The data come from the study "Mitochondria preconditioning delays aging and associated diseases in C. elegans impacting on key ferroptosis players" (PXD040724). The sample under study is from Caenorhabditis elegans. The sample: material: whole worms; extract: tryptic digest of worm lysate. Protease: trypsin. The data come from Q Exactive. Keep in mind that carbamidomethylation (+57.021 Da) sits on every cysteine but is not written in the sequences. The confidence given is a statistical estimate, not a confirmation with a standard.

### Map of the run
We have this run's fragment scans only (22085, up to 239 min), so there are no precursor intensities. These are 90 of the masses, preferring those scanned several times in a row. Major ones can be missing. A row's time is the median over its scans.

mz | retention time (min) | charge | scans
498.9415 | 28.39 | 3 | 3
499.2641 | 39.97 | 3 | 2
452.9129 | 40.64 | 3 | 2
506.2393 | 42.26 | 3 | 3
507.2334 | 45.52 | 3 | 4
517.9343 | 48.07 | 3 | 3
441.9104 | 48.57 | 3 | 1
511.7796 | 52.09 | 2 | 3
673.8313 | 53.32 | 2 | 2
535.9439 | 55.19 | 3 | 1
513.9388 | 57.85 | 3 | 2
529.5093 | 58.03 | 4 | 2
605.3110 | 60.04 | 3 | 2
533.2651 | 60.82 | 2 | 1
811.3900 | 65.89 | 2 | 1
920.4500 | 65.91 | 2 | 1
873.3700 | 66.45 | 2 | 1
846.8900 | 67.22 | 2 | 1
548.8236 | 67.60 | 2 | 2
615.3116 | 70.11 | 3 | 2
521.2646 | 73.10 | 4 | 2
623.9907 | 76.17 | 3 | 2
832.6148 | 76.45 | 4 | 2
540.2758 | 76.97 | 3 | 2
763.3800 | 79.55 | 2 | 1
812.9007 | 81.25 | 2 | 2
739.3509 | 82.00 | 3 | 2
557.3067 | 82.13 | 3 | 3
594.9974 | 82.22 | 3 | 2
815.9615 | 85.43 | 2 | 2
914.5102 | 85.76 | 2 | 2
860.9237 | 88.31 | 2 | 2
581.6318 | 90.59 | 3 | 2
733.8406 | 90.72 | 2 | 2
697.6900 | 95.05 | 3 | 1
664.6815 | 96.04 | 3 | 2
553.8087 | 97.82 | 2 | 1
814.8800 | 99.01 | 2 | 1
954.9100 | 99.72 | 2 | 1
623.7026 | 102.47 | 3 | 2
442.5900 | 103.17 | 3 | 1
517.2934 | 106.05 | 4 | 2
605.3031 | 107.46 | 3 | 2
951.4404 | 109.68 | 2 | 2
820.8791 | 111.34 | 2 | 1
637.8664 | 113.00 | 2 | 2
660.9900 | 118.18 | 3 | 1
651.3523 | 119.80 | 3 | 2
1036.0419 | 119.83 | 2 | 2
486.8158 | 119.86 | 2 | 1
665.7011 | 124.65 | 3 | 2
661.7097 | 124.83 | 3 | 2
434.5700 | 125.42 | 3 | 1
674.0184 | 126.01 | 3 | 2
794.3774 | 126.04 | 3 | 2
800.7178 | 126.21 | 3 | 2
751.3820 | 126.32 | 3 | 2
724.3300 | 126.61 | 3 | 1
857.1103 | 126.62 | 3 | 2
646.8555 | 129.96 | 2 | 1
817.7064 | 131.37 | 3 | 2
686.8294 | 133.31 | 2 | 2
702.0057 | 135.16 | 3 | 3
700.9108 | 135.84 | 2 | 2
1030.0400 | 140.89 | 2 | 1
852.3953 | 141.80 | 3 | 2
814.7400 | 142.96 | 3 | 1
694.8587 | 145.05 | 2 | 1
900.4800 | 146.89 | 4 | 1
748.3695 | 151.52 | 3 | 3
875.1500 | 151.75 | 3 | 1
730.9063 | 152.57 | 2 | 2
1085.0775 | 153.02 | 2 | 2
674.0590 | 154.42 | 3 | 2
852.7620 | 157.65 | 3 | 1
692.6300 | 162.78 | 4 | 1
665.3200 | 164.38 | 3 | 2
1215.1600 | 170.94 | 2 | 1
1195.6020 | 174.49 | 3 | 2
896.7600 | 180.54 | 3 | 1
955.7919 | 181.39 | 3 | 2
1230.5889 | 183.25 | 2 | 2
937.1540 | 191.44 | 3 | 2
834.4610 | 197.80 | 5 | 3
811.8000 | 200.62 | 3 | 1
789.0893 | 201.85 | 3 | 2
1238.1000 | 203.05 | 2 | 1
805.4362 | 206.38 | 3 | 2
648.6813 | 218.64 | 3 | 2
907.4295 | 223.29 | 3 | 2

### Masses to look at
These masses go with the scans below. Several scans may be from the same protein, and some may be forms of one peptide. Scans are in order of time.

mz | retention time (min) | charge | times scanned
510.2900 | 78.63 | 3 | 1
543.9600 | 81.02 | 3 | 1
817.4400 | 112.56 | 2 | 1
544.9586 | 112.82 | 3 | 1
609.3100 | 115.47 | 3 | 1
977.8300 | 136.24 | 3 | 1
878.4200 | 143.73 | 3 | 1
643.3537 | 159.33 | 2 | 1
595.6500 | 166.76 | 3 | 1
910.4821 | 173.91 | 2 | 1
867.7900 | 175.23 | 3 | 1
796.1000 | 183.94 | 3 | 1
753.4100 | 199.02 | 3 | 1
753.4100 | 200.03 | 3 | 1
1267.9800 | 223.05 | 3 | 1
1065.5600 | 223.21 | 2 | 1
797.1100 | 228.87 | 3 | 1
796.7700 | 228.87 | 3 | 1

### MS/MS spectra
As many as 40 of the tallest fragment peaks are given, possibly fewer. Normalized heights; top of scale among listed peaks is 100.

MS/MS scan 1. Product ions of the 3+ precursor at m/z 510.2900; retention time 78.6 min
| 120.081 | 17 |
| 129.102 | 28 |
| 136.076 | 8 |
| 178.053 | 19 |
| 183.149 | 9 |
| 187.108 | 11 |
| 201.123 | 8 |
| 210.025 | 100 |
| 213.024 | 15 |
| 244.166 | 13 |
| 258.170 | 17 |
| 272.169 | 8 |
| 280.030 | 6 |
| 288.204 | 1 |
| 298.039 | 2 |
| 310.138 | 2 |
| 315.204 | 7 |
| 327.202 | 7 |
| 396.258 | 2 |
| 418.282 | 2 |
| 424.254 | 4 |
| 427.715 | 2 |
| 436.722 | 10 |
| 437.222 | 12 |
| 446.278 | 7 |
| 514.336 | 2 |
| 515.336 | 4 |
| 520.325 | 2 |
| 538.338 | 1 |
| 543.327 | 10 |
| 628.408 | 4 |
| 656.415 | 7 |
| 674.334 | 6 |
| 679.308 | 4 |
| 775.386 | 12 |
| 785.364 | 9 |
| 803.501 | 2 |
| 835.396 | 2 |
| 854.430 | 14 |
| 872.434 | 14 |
Likeliest peptide: FKGIPLPTETEAPK at M+1 [99%]
What each peak is: 244.17: y2; 315.20: y3; 674.33: y6; 775.39: y7; 872.43: y8; 436.72: y8 2+; 446.28: b4; 543.33: b5; 272.17: b5 2+; 656.42: b6; 129.10: y1-H2O; 854.43: y8-H2O; 427.72: y8-H2O 2+; 418.28: a4; 515.34: a5; 120.08: immonium F; 437.22: y8 2+ isotope

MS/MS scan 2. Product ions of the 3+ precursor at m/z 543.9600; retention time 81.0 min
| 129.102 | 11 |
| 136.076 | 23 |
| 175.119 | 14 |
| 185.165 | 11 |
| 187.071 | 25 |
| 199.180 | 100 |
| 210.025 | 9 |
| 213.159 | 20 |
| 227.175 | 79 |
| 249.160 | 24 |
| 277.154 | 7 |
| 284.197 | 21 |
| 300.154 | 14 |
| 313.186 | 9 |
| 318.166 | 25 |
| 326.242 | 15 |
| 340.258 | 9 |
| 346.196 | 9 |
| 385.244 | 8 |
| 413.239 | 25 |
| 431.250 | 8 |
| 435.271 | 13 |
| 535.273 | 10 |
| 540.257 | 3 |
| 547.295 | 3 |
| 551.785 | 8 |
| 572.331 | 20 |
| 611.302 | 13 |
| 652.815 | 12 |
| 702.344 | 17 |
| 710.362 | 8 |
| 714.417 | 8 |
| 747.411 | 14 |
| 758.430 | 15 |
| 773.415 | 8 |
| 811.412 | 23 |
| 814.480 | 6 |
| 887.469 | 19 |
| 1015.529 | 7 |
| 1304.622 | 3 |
Likeliest peptide: IIVSDSQESVHFLR [99%]
What each peak is: 175.12: y1; 435.27: y3; 572.33: y4; 758.43: y6; 887.47: y7; 1015.53: y8; 551.79: y9 2+; 1304.62: y11; 652.82: y11 2+; 702.34: y12 2+; 227.18: b2; 326.24: b3; 199.18: a2; 185.17: int(IV-CO); 213.16: int(IV)

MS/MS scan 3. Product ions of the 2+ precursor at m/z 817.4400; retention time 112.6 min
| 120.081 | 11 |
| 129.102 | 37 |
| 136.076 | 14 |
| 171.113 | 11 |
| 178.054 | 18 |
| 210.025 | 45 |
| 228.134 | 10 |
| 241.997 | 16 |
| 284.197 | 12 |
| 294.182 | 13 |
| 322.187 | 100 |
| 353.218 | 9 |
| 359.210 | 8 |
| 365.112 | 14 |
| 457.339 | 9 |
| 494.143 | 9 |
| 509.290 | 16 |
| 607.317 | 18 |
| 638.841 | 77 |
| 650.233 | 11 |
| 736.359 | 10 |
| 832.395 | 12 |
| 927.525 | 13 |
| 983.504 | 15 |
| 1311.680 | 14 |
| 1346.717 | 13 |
Likeliest peptide: GLIQEDLKEAVDFR at M+1 [85%]; else none of these [15%]
What each peak is: 322.19: y2; 607.32: y5; 736.36: y6; 171.11: b2; 284.20: b3; 1311.68: b12; 120.08: immonium F

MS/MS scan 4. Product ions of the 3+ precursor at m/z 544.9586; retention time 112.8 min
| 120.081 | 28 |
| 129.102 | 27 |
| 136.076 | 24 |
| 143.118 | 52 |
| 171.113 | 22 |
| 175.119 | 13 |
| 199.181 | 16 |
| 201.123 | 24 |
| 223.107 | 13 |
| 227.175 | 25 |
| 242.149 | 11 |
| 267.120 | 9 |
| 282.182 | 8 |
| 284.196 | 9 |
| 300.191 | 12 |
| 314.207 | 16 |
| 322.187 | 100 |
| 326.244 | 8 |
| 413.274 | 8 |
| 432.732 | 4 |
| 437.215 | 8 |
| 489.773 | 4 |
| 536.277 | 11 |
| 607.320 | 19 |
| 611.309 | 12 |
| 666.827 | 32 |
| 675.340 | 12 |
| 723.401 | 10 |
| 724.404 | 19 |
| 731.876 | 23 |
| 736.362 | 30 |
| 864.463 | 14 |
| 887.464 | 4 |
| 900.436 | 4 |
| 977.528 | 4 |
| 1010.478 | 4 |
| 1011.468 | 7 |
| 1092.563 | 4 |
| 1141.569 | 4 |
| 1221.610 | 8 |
Likeliest peptide: GLIQEDLKEAVDFR [99%]
What each peak is: 175.12: y1; 322.19: y2; 437.22: y3; 536.28: y4; 607.32: y5; 736.36: y6; 864.46: y7; 432.73: y7 2+; 1092.56: y9; 1221.61: y10; 611.31: y10 2+; 675.34: y11 2+; 731.88: y12 2+; 171.11: b2; 284.20: b3; 666.83: y11-NH3 2+; 143.12: a2; 199.18: int(LI-CO); 227.18: int(LI); 242.15: int(IQ); 120.08: immonium F

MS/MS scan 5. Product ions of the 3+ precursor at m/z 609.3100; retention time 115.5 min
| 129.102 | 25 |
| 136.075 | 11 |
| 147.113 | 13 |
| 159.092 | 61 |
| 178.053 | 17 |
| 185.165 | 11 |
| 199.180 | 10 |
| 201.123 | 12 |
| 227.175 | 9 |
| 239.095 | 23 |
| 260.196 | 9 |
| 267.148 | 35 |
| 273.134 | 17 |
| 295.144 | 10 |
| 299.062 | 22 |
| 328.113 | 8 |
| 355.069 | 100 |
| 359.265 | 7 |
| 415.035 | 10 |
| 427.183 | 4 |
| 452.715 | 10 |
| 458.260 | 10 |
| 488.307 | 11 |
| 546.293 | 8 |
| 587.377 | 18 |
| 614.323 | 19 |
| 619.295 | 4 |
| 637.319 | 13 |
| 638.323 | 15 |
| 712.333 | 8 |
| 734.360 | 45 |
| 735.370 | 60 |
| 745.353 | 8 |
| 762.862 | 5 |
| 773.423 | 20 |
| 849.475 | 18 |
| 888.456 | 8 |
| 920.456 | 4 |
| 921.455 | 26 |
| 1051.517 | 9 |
Likeliest peptide: SEKIFEDQDFVEVLK [99%]
What each peak is: 147.11: y1; 260.20: y2; 359.27: y3; 488.31: y4; 587.38: y5; 849.48: y7; 458.26: b4; 129.10: y1-H2O

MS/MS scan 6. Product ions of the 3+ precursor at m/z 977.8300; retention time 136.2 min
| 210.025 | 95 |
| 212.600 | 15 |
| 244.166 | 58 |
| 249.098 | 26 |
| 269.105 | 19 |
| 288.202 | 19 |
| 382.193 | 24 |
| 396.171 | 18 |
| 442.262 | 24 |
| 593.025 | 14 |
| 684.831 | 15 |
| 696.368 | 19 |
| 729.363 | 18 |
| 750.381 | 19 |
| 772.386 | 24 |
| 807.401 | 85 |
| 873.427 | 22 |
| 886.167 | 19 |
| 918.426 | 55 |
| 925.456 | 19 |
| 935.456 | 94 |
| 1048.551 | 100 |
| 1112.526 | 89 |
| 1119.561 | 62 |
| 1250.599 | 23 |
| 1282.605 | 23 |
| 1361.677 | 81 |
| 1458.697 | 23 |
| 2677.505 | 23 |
Likeliest peptide: MHLYNLTLQGQSAINQAIQGNFSGTPK [90%]
What each peak is: 244.17: y2; 750.38: y7; 807.40: y8; 935.46: y9; 1048.55: y10; 1119.56: y11; 1361.68: y13; 269.11: b2; 382.19: b3; 772.39: b6; 873.43: b7; 729.36: b13 2+; 918.43: y9-NH3; 1282.61: b11-NH3; 684.83: b12-H2O 2+

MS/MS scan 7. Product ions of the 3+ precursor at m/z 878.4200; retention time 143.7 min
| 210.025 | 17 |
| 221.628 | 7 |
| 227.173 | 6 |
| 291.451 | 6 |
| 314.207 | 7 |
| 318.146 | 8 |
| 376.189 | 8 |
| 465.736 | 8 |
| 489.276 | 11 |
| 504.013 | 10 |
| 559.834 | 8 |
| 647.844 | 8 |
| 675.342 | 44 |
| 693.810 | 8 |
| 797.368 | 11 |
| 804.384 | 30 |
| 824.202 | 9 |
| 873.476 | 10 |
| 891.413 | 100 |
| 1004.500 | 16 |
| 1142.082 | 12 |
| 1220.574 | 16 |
Likeliest peptide: KLFNADIACMTFSEISEGELNSR at M+1 [90%]
What each peak is: 376.19: y3; 489.28: y4; 675.34: y6; 804.38: y7; 891.41: y8; 1004.50: y9; 1220.57: y11; 873.48: b8

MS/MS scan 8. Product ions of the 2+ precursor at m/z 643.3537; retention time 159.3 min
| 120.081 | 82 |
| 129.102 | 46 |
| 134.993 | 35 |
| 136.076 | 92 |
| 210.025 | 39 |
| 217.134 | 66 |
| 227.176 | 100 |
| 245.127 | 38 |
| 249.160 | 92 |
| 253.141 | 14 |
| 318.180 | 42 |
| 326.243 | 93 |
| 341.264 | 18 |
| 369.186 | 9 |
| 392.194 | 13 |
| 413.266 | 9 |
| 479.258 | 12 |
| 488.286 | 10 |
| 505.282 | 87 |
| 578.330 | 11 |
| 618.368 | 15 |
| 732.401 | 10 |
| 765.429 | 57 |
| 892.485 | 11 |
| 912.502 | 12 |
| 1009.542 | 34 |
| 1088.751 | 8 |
Likeliest peptide: YIPFFLGAVMK [99%]
What each peak is: 505.28: y5; 253.14: y5 2+; 618.37: y6; 765.43: y7; 912.50: y8; 1009.54: y9; 129.10: y1-H2O; 249.16: a2; 217.13: int(PF-CO); 245.13: int(PF); 318.18: int(FLG); 392.19: int(PFF); 120.08: immonium F; 136.08: immonium Y

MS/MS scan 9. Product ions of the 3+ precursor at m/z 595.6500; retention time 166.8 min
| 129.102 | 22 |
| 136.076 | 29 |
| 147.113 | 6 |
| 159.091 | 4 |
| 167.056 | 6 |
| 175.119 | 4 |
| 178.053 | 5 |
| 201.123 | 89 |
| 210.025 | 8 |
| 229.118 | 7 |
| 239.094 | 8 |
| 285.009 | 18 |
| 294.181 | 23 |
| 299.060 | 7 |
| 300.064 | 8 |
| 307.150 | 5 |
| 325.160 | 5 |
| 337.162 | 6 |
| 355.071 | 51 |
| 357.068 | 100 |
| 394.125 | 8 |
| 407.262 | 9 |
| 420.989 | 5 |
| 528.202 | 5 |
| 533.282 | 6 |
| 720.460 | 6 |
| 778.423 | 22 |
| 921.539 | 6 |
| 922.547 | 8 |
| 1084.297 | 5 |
Likeliest peptide: DLYDDLKNSSLIIFK at M+1 [90%]
What each peak is: 147.11: y1; 294.18: y2; 407.26: y3; 720.46: y6; 921.54: y8; 778.42: y13 2+; 229.12: b2; 129.10: y1-H2O; 201.12: a2; 394.13: int(YDD); 136.08: immonium Y; 922.55: y8 isotope

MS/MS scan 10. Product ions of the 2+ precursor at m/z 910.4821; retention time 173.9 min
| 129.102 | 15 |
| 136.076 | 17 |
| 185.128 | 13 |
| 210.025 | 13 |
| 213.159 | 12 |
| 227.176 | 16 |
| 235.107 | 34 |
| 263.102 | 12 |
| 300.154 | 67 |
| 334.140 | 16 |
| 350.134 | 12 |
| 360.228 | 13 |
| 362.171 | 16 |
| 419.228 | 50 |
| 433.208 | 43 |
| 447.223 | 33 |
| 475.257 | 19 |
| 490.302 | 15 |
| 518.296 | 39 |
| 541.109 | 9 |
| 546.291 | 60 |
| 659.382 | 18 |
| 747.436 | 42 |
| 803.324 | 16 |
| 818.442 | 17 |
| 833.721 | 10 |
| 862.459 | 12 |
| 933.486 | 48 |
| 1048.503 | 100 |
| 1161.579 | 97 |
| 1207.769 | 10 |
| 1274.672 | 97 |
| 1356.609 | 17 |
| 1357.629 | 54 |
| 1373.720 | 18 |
Likeliest peptide: LADFVLIDDVNDMIVK [99%]
What each peak is: 490.30: y4; 818.44: y7; 933.49: y8; 1048.50: y9; 1161.58: y10; 1274.67: y11; 1373.72: y12; 185.13: b2; 300.15: b3; 447.22: b4; 546.29: b5; 659.38: b6; 129.10: y1-H2O; 419.23: a4; 518.30: a5; 213.16: int(VL); 227.18: int(LI); 235.11: int(DF-CO); 263.10: int(DF); 334.14: int(ADF); 360.23: int(FVL); 362.17: int(DFV); 433.21: int(ADFV); 475.26: int(DFVL)

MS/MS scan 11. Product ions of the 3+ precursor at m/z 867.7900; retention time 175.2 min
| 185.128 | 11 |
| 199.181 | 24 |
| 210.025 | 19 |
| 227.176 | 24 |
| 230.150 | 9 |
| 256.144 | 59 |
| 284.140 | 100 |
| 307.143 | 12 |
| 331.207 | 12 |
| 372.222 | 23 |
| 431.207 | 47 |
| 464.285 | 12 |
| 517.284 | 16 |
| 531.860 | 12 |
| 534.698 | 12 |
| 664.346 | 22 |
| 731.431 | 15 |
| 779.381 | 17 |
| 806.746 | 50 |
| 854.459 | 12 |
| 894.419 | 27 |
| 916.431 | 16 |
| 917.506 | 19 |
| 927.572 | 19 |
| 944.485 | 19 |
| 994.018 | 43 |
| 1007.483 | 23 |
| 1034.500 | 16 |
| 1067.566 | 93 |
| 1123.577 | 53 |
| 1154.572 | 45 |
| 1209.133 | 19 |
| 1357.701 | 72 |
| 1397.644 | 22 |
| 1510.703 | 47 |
Likeliest peptide: AIPWFVSDVTKPDLDWTIEQLK [90%]
What each peak is: 731.43: y6; 917.51: y7; 1357.70: y11; 944.49: y16 2+; 994.02: y17 2+; 1067.57: y18 2+; 1209.13: y20 2+; 185.13: b2; 431.21: int(PWF)

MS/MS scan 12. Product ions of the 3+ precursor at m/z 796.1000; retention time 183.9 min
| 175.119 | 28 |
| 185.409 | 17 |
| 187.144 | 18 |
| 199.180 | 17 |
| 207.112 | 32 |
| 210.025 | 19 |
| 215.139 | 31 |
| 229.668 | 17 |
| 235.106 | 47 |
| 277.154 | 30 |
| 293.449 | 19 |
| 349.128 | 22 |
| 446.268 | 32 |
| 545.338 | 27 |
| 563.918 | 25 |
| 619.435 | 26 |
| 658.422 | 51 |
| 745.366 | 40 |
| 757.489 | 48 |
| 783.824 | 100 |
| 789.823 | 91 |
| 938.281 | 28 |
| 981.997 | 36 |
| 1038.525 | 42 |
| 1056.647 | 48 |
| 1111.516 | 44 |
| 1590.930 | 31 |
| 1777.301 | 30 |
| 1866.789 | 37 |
Likeliest peptide: no peptide assigned

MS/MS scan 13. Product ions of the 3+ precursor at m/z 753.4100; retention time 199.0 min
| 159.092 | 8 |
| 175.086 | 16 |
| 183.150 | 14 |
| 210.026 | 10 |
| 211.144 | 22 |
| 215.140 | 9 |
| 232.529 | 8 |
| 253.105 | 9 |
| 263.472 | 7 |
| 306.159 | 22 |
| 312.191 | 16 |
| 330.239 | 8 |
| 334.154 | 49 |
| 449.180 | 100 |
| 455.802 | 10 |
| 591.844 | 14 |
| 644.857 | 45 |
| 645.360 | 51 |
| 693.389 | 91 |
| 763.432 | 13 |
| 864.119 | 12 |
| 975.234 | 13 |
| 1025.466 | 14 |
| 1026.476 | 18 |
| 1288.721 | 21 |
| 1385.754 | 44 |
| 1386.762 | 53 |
Likeliest peptide: FWDIPLTPPPLFMEWIKK [60%]; else none of these [40%]
What each peak is: 1288.72: y10; 644.86: y10 2+; 1385.75: y11; 693.39: y11 2+; 334.15: b2; 449.18: b3; 306.16: a2; 183.15: int(IP-CO); 211.14: int(IP); 215.14: int(LT); 312.19: int(PLT); 159.09: immonium W; 645.36: y10 2+ isotope; 1386.76: y11 isotope

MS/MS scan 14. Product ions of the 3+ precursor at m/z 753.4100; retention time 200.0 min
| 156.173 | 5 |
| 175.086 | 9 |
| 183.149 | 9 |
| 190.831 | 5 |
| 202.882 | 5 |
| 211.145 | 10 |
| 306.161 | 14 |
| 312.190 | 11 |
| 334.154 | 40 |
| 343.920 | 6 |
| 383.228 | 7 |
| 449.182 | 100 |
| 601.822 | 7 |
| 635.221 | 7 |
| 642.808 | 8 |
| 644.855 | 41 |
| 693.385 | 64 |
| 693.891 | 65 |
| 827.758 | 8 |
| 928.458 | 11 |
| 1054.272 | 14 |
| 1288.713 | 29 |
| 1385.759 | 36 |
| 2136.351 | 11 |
Likeliest peptide: FWDIPLTPPPLFMEWIKK [60%]; else none of these [40%]
What each peak is: 1288.71: y10; 644.86: y10 2+; 1385.76: y11; 693.39: y11 2+; 334.15: b2; 449.18: b3; 306.16: a2; 183.15: int(IP-CO); 211.15: int(IP); 312.19: int(PLT); 693.89: y11 2+ isotope

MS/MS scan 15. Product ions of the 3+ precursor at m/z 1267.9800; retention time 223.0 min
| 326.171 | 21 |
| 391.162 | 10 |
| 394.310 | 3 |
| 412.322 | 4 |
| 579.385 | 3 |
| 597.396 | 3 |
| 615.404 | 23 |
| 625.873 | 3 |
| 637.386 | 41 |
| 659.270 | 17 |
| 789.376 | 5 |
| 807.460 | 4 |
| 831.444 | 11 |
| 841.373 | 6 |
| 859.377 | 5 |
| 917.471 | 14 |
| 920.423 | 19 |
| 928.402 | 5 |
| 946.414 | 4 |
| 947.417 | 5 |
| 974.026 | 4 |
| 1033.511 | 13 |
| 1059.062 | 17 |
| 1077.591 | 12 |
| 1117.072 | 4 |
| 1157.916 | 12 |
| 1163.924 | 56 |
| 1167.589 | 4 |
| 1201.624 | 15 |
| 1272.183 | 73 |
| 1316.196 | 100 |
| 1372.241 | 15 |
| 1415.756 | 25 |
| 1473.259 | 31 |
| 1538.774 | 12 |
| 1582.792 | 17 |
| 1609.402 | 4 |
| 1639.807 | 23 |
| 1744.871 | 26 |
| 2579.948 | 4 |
Likeliest peptide: SLIPIDSMDSLSPLTDAVIGDIAREDAAQIYSLVGR [90%]
What each peak is: 807.46: y7; 1077.59: y10; 831.44: y15 2+; 917.47: y17 2+; 974.03: y18 2+; 1059.06: y20 2+; 1272.18: y24 2+; 1372.24: y26 2+; 1415.76: y27 2+; 1473.26: y28 2+; 1538.77: y29 2+; 1639.81: y31 2+; 1744.87: y33 2+; 326.17: int(PID); 659.27: int(PIDSMD)

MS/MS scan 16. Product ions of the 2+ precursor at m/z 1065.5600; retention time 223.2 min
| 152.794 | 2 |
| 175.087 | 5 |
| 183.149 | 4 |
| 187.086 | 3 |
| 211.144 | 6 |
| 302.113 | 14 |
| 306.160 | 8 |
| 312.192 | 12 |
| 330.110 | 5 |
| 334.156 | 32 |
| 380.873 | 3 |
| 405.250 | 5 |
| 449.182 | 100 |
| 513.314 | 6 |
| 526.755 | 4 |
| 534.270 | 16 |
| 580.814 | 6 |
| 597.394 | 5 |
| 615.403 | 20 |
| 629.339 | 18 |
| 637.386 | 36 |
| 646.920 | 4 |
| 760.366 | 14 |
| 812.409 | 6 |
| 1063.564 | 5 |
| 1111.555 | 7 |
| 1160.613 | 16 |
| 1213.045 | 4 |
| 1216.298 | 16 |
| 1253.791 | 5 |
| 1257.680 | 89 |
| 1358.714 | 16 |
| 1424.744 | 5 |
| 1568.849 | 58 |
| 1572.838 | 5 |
Likeliest peptide: FWDIPLTPPPLFMEWIK [99%]
What each peak is: 1063.56: y8; 1160.61: y9; 580.81: y9 2+; 1257.68: y10; 629.34: y10 2+; 1358.71: y11; 1568.85: y13; 334.16: b2; 449.18: b3; 1424.74: b12; 306.16: a2; 183.15: int(IP-CO); 211.14: int(IP); 302.11: int(WD); 312.19: int(PLT); 405.25: int(PPPL)

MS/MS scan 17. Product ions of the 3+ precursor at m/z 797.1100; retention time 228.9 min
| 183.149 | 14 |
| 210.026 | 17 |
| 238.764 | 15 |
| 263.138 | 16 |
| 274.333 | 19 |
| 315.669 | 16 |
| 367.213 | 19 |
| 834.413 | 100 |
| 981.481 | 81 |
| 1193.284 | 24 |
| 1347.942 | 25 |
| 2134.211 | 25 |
Likeliest peptide: EIPNLISVAFPLLFGYYIYR at M+1 [55%]; else none of these [45%]
What each peak is: 834.41: y6; 981.48: y7

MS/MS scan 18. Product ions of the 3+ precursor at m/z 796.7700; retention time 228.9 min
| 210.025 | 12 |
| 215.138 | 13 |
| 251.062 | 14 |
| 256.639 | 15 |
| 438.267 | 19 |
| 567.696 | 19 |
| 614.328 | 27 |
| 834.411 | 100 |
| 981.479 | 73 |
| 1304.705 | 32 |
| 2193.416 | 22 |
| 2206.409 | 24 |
Likeliest peptide: EIPNLISVAFPLLFGYYIYR [60%]; else none of these [40%]
What each peak is: 614.33: y4; 834.41: y6; 981.48: y7; 1304.71: y10; 215.14: a2

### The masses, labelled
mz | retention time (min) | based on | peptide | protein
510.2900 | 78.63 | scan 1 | FKGIPLPTETEAPK at M+1 | asb-1
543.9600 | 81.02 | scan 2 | IIVSDSQESVHFLR | teg-4
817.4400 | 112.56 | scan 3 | GLIQEDLKEAVDFR at M+1 | asb-1
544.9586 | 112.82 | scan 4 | GLIQEDLKEAVDFR | asb-1
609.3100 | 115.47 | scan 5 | SEKIFEDQDFVEVLK | gstk-1
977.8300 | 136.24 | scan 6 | MHLYNLTLQGQSAINQAIQGNFSGTPK | teg-4
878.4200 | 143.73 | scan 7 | KLFNADIACMTFSEISEGELNSR at M+1 | teg-4
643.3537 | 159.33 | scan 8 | YIPFFLGAVMK | gstk-1
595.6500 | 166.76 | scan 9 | DLYDDLKNSSLIIFK at M+1 | Sugar phosphate phosphatase (O45417)
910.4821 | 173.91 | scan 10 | LADFVLIDDVNDMIVK | Sugar phosphate phosphatase (O45417)
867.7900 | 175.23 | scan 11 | AIPWFVSDVTKPDLDWTIEQLK | Sugar phosphate phosphatase (O45417)
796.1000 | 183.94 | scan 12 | unlabelled | -
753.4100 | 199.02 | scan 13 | FWDIPLTPPPLFMEWIKK (uncertain) | gstk-1, if the peptide is right
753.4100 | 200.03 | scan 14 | FWDIPLTPPPLFMEWIKK (uncertain) | gstk-1, if the peptide is right
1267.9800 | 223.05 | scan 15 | SLIPIDSMDSLSPLTDAVIGDIAREDAAQIYSLVGR | teg-4
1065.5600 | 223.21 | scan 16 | FWDIPLTPPPLFMEWIK | gstk-1
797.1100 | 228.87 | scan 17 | EIPNLISVAFPLLFGYYIYR at M+1 (uncertain) | spg-7, if the peptide is right
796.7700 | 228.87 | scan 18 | EIPNLISVAFPLLFGYYIYR (uncertain) | spg-7, if the peptide is right

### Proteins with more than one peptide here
- Scans 1, 3 and 4: 2 peptides of ATP synthase F(0) complex subunit B1, mitochondrial (asb-1, Q20053). These scans cover residues 46-59 and 188-201 of its 301 residues.
- Scans 2, 6, 7 and 15: 4 peptides of Splicing factor 3B subunit 3 (teg-4, O44985). These scans cover residues 1-27, 394-429, 581-603 and 1003-1016 of its 1220 residues.
- Scans 5, 8 and 16: 3 peptides of Glutathione S-transferase kappa 1 (gstk-1, Q09652). These scans cover residues 39-49, 76-92 and 129-143 of its 226 residues. Scans 13 and 14 may belong here too.
- Scans 9, 10 and 11: 3 peptides of Sugar phosphate phosphatase (CELE_F31D4.2, O45417). These scans cover residues 221-236, 289-310 and 358-372 of its 450 residues.